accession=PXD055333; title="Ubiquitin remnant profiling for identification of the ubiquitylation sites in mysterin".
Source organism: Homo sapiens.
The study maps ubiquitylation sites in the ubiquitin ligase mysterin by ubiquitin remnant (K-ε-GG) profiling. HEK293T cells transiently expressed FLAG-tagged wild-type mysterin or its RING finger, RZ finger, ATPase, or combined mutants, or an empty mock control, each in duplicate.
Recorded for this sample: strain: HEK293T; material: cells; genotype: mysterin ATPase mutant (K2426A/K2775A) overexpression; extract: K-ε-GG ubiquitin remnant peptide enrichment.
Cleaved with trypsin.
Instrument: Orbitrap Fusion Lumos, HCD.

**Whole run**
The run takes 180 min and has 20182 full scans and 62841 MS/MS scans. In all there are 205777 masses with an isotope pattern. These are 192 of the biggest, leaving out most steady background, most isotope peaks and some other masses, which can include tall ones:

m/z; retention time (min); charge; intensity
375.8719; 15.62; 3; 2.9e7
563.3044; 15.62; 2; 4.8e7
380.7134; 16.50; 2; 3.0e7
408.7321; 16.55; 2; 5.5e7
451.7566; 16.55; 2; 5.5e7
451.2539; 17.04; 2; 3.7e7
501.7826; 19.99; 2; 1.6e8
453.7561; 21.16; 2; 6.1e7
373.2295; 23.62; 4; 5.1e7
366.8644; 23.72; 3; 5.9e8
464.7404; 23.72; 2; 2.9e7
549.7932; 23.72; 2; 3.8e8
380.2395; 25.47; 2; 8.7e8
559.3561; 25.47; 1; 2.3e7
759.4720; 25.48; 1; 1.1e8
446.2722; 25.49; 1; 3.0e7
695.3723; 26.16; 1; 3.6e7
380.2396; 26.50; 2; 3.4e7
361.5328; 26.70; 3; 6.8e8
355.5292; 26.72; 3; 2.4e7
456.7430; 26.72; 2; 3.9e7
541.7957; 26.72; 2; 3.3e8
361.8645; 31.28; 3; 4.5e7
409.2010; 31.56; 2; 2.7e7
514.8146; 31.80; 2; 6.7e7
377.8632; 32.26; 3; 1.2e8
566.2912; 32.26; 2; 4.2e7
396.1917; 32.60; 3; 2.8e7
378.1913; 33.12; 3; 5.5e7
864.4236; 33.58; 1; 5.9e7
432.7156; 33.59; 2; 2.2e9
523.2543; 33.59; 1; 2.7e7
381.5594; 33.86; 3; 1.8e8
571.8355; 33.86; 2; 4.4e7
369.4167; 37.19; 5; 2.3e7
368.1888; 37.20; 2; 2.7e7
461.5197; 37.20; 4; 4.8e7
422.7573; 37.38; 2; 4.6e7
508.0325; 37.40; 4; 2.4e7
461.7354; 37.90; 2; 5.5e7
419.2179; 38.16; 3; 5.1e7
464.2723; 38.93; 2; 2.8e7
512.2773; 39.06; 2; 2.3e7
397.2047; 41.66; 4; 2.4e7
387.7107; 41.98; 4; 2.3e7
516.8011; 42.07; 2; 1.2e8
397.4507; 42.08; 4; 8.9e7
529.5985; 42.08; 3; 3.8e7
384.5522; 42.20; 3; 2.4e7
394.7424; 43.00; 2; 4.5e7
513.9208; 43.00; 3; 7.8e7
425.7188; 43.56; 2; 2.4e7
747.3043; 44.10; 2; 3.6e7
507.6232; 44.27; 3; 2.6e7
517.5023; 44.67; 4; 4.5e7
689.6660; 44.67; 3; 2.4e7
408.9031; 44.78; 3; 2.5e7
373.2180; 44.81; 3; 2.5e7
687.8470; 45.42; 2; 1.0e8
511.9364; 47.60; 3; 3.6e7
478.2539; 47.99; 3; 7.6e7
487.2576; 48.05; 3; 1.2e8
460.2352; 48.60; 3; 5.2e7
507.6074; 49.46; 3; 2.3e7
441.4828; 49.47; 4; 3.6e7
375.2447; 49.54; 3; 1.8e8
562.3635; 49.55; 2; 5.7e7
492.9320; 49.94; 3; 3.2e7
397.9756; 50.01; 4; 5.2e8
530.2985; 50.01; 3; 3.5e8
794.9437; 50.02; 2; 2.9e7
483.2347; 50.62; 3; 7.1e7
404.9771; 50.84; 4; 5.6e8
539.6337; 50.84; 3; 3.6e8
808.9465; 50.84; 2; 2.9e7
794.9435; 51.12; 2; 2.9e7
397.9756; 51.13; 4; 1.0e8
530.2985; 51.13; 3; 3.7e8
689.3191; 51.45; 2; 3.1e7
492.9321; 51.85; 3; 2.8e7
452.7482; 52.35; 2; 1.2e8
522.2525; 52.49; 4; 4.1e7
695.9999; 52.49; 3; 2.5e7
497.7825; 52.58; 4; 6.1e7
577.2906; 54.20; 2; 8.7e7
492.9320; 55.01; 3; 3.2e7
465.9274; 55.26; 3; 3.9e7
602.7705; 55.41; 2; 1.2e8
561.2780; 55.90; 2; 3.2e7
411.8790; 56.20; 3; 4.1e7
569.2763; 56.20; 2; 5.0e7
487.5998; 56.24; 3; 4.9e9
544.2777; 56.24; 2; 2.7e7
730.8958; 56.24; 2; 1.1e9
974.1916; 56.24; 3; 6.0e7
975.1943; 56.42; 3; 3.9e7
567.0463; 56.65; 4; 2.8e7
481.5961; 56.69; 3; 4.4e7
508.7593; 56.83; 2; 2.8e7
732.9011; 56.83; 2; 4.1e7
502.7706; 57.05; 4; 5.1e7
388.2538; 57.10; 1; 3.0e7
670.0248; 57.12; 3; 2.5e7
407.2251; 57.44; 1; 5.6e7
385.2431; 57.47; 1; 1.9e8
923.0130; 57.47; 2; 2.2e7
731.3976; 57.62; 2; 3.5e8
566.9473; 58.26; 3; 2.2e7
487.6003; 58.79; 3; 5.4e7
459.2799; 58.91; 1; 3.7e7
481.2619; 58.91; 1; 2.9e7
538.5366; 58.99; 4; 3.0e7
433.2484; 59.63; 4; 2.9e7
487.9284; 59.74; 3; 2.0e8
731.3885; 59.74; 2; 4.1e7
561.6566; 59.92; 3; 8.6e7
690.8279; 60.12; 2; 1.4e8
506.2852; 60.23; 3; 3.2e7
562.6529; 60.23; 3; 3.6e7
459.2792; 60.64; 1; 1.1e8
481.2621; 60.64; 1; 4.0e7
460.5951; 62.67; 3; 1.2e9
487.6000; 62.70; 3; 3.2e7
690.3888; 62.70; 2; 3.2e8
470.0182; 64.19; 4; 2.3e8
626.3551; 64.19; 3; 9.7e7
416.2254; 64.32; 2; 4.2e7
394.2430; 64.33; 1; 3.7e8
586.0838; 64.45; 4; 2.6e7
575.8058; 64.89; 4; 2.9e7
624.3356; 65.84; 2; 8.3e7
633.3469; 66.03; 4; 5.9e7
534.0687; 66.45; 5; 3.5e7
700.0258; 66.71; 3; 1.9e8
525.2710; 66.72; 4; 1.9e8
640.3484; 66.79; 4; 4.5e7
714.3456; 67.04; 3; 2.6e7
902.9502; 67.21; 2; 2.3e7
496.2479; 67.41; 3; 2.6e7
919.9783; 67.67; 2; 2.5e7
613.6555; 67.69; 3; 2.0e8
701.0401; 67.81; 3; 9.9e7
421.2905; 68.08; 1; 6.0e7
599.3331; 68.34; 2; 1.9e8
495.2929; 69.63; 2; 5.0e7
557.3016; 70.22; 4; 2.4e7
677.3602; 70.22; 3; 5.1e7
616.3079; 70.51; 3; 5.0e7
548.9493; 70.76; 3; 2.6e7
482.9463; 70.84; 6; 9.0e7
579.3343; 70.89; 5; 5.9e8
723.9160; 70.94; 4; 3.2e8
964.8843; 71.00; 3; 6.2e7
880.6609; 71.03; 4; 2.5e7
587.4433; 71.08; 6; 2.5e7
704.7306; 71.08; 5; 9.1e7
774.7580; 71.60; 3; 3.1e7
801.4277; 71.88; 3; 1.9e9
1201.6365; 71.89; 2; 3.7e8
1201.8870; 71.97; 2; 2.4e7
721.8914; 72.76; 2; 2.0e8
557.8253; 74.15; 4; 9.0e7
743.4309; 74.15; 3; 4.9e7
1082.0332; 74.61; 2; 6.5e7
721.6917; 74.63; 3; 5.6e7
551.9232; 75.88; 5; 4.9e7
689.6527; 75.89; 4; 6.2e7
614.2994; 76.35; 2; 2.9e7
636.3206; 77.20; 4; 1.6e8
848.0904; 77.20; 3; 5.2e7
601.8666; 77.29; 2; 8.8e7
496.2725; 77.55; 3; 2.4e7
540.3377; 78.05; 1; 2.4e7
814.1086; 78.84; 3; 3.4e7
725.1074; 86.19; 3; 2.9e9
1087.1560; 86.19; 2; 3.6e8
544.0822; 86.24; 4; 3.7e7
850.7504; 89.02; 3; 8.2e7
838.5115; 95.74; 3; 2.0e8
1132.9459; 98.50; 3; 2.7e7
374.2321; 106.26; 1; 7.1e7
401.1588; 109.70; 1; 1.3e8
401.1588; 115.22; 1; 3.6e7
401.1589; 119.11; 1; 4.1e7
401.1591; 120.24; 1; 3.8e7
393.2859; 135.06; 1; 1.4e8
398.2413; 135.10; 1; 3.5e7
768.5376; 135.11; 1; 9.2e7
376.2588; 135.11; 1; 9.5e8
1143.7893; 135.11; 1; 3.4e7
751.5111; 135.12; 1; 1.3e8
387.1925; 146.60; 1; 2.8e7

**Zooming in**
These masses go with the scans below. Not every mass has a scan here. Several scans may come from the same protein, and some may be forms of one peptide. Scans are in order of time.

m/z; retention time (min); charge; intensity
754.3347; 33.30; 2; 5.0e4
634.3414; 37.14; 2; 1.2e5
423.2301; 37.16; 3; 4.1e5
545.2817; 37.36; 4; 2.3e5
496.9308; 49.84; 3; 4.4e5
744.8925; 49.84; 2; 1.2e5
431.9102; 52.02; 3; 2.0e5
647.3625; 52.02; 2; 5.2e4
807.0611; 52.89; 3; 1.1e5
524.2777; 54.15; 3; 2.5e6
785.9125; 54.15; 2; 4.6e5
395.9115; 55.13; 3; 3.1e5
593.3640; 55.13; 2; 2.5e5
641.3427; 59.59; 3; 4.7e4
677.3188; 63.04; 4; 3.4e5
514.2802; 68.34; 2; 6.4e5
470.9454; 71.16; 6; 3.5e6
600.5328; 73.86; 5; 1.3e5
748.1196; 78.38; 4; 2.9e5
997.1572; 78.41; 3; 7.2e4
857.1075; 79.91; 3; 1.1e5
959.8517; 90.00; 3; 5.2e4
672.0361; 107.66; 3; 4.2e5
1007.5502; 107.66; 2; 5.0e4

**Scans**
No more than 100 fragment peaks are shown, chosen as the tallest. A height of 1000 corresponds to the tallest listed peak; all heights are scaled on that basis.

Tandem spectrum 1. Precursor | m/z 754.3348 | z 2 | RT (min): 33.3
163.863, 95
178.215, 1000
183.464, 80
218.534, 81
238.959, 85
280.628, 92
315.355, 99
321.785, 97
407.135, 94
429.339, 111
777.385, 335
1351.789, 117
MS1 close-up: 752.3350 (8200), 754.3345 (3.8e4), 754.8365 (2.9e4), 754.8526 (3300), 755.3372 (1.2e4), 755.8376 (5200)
Peptide: SDADENVSASDK(gg)R
Posterior probability: 0.60
Also possible: anything else, 0.40
Protein: DNA repair protein RAD50 (RAD50, Q92878), if the peptide is right
Marked peaks:
- 777.39: y6

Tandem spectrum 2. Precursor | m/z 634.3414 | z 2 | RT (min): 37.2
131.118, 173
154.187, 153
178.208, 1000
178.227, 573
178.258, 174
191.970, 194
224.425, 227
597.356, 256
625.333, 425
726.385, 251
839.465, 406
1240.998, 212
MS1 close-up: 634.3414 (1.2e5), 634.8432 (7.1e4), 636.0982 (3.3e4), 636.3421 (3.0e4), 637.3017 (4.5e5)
Peptide: EGK(gg)LEHTLAR
Posterior probability: 0.90
Protein: Isoform 3 of Calcium-transporting ATPase type 2C member 1 (ATP2C1, P98194-3) (or a close relative)
Marked peaks:
- 597.36: y5
- 726.39: y6
- 839.47: y7
- 625.33: parent-H2O(2+)

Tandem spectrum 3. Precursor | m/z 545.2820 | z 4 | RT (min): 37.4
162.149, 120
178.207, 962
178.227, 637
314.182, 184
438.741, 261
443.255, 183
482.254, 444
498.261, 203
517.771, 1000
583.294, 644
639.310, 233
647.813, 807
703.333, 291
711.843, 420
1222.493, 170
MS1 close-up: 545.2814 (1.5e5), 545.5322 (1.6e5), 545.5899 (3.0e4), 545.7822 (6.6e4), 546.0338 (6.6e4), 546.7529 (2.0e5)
Peptide: no reliable match

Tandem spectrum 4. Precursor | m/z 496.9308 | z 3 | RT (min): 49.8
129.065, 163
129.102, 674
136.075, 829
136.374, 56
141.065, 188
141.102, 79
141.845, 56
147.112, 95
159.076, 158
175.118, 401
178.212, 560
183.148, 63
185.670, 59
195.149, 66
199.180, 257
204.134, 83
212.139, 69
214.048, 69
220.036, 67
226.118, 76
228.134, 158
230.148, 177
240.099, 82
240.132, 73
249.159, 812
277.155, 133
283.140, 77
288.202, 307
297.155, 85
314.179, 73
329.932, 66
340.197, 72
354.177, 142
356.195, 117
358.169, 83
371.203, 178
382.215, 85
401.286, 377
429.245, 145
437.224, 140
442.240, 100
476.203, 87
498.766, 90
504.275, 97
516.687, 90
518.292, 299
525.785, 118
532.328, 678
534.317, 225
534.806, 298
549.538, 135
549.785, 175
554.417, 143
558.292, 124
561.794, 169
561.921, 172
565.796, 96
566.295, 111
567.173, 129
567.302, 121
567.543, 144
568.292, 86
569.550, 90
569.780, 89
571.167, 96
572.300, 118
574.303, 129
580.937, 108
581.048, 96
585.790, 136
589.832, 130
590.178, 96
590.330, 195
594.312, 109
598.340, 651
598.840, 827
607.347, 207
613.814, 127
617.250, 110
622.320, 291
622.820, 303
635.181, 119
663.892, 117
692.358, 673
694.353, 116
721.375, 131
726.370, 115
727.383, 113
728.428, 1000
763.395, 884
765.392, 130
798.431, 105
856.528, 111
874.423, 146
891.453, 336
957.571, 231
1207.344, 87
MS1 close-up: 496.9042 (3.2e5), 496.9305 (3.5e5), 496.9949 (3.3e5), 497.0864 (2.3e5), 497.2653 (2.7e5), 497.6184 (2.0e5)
Peptide: AGVQK(gg)QAC(cam)MLIR
Posterior probability: 0.99
Protein: Armadillo repeat-containing protein 6 (ARMC6, Q6NXE6)
Marked peaks:
- 175.12: y1
- 288.20: y2
- 401.29: y3
- 532.33: y4
- 692.36: y5
- 763.40: y6
- 891.45: y7
- 567.30: y8(2+)
- 129.07: b2
- 228.13: b3
- 356.20: b4
- 874.42: y7-NH3
- 622.82: y9-NH3(2+)
- 442.24: internal K(gg)QA

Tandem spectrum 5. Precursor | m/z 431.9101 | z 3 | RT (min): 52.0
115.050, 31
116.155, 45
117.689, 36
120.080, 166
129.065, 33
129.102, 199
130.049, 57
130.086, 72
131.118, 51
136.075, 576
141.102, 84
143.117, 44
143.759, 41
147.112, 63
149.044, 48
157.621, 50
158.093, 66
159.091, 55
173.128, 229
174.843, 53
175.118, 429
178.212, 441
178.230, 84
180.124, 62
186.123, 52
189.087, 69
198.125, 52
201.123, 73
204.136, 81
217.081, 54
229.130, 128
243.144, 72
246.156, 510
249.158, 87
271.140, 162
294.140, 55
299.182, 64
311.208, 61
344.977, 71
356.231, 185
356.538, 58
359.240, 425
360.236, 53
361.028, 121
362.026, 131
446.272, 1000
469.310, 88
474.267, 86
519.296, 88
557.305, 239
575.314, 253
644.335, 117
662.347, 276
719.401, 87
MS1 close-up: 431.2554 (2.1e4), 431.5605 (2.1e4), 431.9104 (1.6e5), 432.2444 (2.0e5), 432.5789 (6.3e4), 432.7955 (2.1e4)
Peptide: IK(gg)LYSESLAR
Posterior probability: 0.99
Protein: Rab GDP dissociation inhibitor beta (GDI2, P50395) (or a close relative)
Marked peaks:
- 175.12: y1
- 246.16: y2
- 359.24: y3
- 180.12: y3(2+)
- 446.27: y4
- 575.31: y5
- 662.35: y6
- 356.23: b2
- 469.31: b3
- 719.40: b5
- 158.09: y1-NH3
- 229.13: y2-NH3
- 557.31: y5-H2O
- 644.34: y6-H2O
- 173.13: internal SL-CO
- 189.09: internal SE-CO
- 201.12: internal SL
- 217.08: internal SE
- 519.30: internal K(gg)LY
- 136.08: Y immonium

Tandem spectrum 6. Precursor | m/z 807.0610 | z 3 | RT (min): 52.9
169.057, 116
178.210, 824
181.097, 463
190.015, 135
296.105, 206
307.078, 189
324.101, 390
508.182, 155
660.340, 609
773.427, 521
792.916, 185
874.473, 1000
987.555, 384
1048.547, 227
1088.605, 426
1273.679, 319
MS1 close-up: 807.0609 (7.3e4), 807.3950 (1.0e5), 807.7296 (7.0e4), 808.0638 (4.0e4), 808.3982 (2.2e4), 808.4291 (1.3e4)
Peptide: YC(cam)TTYQSK(gg)GQTLTLTQQQR
Posterior probability: 0.90
Protein: Isoform 3 of Calcium-transporting ATPase type 2C member 1 (ATP2C1, P98194-3) (or a close relative)
Marked peaks:
- 660.34: y5
- 773.43: y6
- 874.47: y7
- 987.56: y8
- 1088.61: y9
- 1273.68: y11
- 1048.55: y17(2+)
- 324.10: b2
- 508.18: b4-H2O
- 296.11: a2

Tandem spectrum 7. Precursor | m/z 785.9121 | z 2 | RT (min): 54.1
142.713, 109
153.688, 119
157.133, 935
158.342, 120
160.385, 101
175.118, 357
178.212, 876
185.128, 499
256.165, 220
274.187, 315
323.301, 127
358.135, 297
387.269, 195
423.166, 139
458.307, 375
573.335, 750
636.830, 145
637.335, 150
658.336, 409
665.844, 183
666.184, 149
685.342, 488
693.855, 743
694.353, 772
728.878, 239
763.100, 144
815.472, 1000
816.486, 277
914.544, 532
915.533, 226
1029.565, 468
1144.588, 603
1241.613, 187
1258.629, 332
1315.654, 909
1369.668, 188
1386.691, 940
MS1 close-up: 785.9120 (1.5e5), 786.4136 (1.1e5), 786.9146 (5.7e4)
Peptide: AIAGNDDVK(gg)DAIVR
Posterior probability: 0.99
Protein: Armadillo repeat-containing protein 6 (ARMC6, Q6NXE6)
Marked peaks:
- 175.12: y1
- 274.19: y2
- 387.27: y3
- 458.31: y4
- 573.34: y5
- 815.47: y6
- 914.54: y7
- 1029.57: y8
- 1144.59: y9
- 1258.63: y10
- 1315.65: y11
- 658.34: y11(2+)
- 1386.69: y12
- 693.86: y12(2+)
- 185.13: b2
- 256.17: b3
- 1241.61: y10-NH3
- 1369.67: y12-NH3
- 685.34: y12-NH3(2+)
- 157.13: a2
- 358.14: internal AGND
- 694.35: y12(2+) isotope

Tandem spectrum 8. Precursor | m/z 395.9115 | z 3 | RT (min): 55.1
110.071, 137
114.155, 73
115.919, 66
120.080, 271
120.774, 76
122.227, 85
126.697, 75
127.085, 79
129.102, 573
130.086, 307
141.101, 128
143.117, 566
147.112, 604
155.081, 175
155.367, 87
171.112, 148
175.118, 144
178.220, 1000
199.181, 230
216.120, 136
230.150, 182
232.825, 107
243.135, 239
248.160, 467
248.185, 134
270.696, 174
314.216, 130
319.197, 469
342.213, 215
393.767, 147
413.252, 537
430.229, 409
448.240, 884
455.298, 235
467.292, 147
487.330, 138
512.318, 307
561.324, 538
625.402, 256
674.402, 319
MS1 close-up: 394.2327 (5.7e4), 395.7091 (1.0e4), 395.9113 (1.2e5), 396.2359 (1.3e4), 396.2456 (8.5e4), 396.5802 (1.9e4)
Peptide: GLK(gg)VLIEATK
Posterior probability: 0.99
Protein: Armadillo repeat-containing protein 6 (ARMC6, Q6NXE6)
Marked peaks:
- 147.11: y1
- 248.16: y2
- 319.20: y3
- 448.24: y4
- 561.32: y5
- 674.40: y6
- 171.11: b2
- 413.25: b3
- 512.32: b4
- 625.40: b5
- 129.10: y1-H2O
- 130.09: y1-NH3
- 230.15: y2-H2O
- 430.23: y4-H2O
- 143.12: a2
- 243.14: internal IE
- 314.22: internal K(gg)V-CO
- 342.21: internal K(gg)V
- 455.30: internal LK(gg)V

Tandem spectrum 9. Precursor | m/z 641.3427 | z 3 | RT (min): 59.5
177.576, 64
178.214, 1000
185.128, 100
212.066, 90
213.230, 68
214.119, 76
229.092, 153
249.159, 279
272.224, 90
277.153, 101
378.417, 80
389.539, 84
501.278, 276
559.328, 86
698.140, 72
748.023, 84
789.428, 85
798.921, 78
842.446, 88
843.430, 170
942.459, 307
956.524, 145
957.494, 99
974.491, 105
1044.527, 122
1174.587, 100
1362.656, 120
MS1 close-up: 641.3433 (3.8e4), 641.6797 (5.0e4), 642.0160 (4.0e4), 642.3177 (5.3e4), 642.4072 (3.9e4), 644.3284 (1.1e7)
Peptide: YIAIVSTTVETK(gg)EPEK
Posterior probability: 0.45
Also possible: YIAIVSTTVETKEPEK(gg), 0.45
Protein: Rab GDP dissociation inhibitor beta (GDI2, P50395)
Marked peaks (best match):
- 974.49: y7
- 1174.59: y9
- 1362.66: y11
- 277.15: b2
- 249.16: a2

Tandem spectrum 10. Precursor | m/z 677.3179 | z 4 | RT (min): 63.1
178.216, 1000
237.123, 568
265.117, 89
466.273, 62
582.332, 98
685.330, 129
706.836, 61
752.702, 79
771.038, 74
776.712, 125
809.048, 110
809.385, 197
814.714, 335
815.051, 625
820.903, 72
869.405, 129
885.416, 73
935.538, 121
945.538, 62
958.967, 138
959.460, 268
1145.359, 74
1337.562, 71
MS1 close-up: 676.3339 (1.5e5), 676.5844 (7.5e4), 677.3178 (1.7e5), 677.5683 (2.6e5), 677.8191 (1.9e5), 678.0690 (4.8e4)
Peptide: TYDATTHFETTC(cam)DDIK(gg)NIYKR
Posterior probability: 0.75
Also possible: TYDATTHFETTC(cam)DDIKNIYK(gg)R, 0.10
Protein: Rab GDP dissociation inhibitor beta (GDI2, P50395)
Marked peaks (best match):
- 466.27: y3
- 935.54: y6
- 582.33: y8(2+)
- 820.90: y12(2+)
- 885.42: y13(2+)
- 958.97: y14(2+)
- 685.33: y15(3+)
- 752.70: y17(3+)
- 814.71: y19(3+)
- 265.12: b2
- 237.12: a2
- 815.05: y19(3+) isotope

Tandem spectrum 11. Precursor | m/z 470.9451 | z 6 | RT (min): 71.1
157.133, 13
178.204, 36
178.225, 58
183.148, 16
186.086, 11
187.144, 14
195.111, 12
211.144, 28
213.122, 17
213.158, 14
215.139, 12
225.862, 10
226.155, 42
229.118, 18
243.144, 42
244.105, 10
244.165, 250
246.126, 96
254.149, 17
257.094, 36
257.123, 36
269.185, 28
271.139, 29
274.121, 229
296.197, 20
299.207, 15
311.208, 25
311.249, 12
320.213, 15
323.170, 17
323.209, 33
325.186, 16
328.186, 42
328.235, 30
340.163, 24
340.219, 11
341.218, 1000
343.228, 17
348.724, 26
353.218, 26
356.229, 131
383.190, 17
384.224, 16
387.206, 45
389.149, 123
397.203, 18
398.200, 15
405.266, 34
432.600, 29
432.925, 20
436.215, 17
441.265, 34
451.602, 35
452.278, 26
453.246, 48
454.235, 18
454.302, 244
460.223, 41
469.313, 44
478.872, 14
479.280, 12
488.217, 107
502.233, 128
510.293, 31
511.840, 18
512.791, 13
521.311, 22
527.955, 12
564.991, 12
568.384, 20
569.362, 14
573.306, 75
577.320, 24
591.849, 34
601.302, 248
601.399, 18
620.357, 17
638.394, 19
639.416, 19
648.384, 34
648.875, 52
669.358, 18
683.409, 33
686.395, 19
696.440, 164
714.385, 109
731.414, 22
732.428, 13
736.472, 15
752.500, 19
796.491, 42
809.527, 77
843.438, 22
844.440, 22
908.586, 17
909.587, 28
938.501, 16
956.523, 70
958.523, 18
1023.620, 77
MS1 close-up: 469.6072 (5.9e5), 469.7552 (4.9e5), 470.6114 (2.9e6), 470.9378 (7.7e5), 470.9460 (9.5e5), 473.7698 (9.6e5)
Peptide: no peptide assigned

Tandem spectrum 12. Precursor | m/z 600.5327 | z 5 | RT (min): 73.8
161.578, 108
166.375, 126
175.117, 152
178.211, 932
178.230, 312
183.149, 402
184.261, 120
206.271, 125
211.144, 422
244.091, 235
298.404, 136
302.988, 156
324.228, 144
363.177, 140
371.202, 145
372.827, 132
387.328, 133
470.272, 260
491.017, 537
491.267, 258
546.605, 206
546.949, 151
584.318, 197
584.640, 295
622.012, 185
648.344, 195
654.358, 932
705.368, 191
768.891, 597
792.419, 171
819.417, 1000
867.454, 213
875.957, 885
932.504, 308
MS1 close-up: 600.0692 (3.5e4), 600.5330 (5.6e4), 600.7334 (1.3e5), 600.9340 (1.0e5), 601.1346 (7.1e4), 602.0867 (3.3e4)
Peptide: QDLVK(gg)AGVLPLLTGAITHHGHHTDVVR
Posterior probability: 0.90
Protein: Armadillo repeat-containing protein 6 (ARMC6, Q6NXE6)
Marked peaks:
- 175.12: y1
- 768.89: y14(2+)
- 819.42: y15(2+)
- 546.61: y15(3+)
- 875.96: y16(2+)
- 584.32: y16(3+)
- 932.50: y17(2+)
- 622.01: y17(3+)
- 654.36: y18(3+)
- 244.09: b2
- 470.27: y4-H2O
- 867.45: y16-NH3(2+)
- 183.15: internal LP-CO
- 211.14: internal LP
- 324.23: internal LPL
- 371.20: internal K(gg)AG

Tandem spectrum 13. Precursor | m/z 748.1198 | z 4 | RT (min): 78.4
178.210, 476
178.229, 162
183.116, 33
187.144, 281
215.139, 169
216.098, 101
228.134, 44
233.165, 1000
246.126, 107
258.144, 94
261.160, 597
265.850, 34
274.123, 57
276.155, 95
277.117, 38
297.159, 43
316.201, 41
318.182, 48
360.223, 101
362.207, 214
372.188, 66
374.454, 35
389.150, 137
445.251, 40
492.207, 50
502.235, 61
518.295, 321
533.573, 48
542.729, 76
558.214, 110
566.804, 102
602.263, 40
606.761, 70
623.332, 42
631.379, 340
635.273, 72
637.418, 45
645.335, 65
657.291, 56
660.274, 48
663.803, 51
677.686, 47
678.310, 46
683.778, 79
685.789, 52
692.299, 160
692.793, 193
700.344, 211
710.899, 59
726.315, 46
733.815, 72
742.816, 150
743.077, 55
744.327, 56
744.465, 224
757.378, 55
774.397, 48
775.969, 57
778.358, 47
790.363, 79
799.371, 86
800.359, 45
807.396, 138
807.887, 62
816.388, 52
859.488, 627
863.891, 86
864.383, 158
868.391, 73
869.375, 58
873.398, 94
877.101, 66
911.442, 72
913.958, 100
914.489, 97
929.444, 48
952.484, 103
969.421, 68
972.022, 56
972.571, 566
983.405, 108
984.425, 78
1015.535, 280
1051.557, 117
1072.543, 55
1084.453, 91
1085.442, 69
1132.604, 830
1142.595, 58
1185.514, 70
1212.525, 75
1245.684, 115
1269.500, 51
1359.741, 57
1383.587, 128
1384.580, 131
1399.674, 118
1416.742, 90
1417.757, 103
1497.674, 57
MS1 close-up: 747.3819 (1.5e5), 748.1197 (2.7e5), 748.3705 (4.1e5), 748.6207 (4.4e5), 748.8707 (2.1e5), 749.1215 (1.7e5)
Peptide: FLTPC(cam)YHPNVDTQGNIC(cam)LDILK(gg)EK
Posterior probability: 0.99
Protein: Ubiquitin-conjugating enzyme E2 C (UBE2C, O00762)
Marked peaks:
- 276.16: y2
- 518.30: y3
- 631.38: y4
- 744.47: y5
- 859.49: y6
- 972.57: y7
- 1132.60: y8
- 566.80: y8(2+)
- 1245.68: y9
- 1359.74: y10
- 1416.74: y11
- 261.16: b2
- 362.21: b3
- 929.44: b16(2+)
- 258.14: y2-H2O
- 663.80: b11-H2O(2+)
- 778.36: b13-H2O(2+)
- 863.89: b15-H2O(2+)
- 864.38: b15-NH3(2+)
- 233.17: a2
- 187.14: internal LT-CO
- 215.14: internal LT
- 228.13: internal NI
- 246.13: internal IC(cam)-CO
- 274.12: internal IC(cam)
- 372.19: internal K(gg)E
- 389.15: internal C(cam)LD
- 502.24: internal IC(cam)LD
- 558.21: internal PC(cam)YH
- 1417.76: y11 isotope

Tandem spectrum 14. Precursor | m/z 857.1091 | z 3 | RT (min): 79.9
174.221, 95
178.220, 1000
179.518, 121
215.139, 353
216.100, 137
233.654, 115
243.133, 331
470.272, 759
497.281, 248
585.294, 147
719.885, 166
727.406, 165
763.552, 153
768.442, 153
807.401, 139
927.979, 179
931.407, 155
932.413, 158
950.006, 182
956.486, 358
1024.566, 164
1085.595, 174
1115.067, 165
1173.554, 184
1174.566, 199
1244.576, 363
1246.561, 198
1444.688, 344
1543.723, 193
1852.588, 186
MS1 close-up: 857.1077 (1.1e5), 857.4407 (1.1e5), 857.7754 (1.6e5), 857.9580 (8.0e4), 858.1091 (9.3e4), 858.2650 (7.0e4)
Peptide: EIVSQTGPISLTVAK(gg)C(cam)WDPTPR
Posterior probability: 0.90
Protein: Isoform 2 of Segment polarity protein dishevelled homolog DVL-1 (DVL1, O14640-2) (or a close relative)
Marked peaks:
- 470.27: y4
- 585.29: y5
- 931.41: y7
- 1173.55: y8
- 1244.58: y9
- 1444.69: y11
- 927.98: y15(2+)
- 956.49: y16(2+)
- 243.13: b2
- 215.14: a2
- 932.41: y7 isotope
- 1174.57: y8 isotope

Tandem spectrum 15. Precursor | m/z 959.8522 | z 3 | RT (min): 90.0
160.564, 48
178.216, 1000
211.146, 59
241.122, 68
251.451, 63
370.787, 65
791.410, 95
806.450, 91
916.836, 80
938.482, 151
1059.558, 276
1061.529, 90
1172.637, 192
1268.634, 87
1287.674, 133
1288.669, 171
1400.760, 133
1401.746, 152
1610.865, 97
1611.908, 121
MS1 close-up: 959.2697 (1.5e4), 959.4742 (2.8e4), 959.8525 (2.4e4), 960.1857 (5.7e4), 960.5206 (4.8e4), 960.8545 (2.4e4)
Peptide: NLVAHGQAFSK(gg)PILDLGAEALIMQAR
Posterior probability: 0.90
Protein: Armadillo repeat-containing protein 6 (ARMC6, Q6NXE6)
Marked peaks:
- 1059.56: y10
- 1172.64: y11
- 1287.67: y12
- 1400.76: y13
- 1610.87: y15
- 791.41: b8
- 938.48: b9
- 1288.67: y12 isotope

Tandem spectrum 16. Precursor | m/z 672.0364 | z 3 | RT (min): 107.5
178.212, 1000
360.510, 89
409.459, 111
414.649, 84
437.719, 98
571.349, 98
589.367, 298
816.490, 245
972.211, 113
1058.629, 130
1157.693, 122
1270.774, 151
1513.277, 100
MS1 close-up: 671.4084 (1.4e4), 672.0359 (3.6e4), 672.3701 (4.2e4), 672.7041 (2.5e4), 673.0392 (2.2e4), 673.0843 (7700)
Peptide: DQSGVQELVK(gg)QVLSTLR
Posterior probability: 0.90
Protein: Armadillo repeat-containing protein 6 (ARMC6, Q6NXE6)
Marked peaks:
- 589.37: y5
- 816.49: y7
- 1058.63: y8
- 1157.69: y9
- 1270.77: y10
- 571.35: y5-H2O

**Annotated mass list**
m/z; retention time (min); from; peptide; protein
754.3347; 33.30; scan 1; SDADENVSASDK(gg)R (uncertain); RAD50, if the peptide is right
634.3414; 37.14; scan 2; EGK(gg)LEHTLAR; ATP2C1 (or a close relative)
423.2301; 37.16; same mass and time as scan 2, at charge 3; EGK(gg)LEHTLAR; ATP2C1 (or a close relative)
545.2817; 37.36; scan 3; unknown; -
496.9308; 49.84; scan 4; AGVQK(gg)QAC(cam)MLIR; ARMC6
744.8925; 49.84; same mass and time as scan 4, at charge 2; AGVQK(gg)QAC(cam)MLIR; ARMC6
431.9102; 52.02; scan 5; IK(gg)LYSESLAR; GDI2 (or a close relative)
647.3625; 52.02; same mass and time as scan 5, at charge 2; IK(gg)LYSESLAR; GDI2 (or a close relative)
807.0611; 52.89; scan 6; YC(cam)TTYQSK(gg)GQTLTLTQQQR; ATP2C1 (or a close relative)
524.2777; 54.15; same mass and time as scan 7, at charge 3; AIAGNDDVK(gg)DAIVR; ARMC6
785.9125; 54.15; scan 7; AIAGNDDVK(gg)DAIVR; ARMC6
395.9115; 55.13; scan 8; GLK(gg)VLIEATK; ARMC6
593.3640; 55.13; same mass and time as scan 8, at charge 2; GLK(gg)VLIEATK; ARMC6
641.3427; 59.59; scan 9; YIAIVSTTVETK(gg)EPEK (site uncertain); GDI2
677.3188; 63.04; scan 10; TYDATTHFETTC(cam)DDIK(gg)NIYKR (site uncertain); GDI2
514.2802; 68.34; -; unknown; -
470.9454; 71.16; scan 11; unknown; -
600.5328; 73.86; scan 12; QDLVK(gg)AGVLPLLTGAITHHGHHTDVVR; ARMC6
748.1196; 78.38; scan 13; FLTPC(cam)YHPNVDTQGNIC(cam)LDILK(gg)EK; UBE2C
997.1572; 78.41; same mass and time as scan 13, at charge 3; FLTPC(cam)YHPNVDTQGNIC(cam)LDILK(gg)EK; UBE2C
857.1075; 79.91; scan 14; EIVSQTGPISLTVAK(gg)C(cam)WDPTPR; DVL1 (or a close relative)
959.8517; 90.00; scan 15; NLVAHGQAFSK(gg)PILDLGAEALIMQAR; ARMC6
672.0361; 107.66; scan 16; DQSGVQELVK(gg)QVLSTLR; ARMC6
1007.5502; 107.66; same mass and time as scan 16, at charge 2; DQSGVQELVK(gg)QVLSTLR; ARMC6

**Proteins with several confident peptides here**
- Scans 2 and 6: 2 peptides of Isoform 3 of Calcium-transporting ATPase type 2C member 1 (ATP2C1, P98194-3). These scans cover residues 128-137 and 473-491 of its 923 residues. Each could also come from a close relative.
- Scans 4, 7, 8, 12, 15 and 16: 6 peptides of Armadillo repeat-containing protein 6 (ARMC6, Q6NXE6). These scans cover residues 214-240, 275-284, 336-366 and 428-465 of its 501 residues.
- Scans 5, 9 and 10: 3 peptides of Rab GDP dissociation inhibitor beta (GDI2, P50395). These scans cover residues 209-218, 349-364 and 403-423 of its 445 residues. 1 of the peptides could also come from a close relative.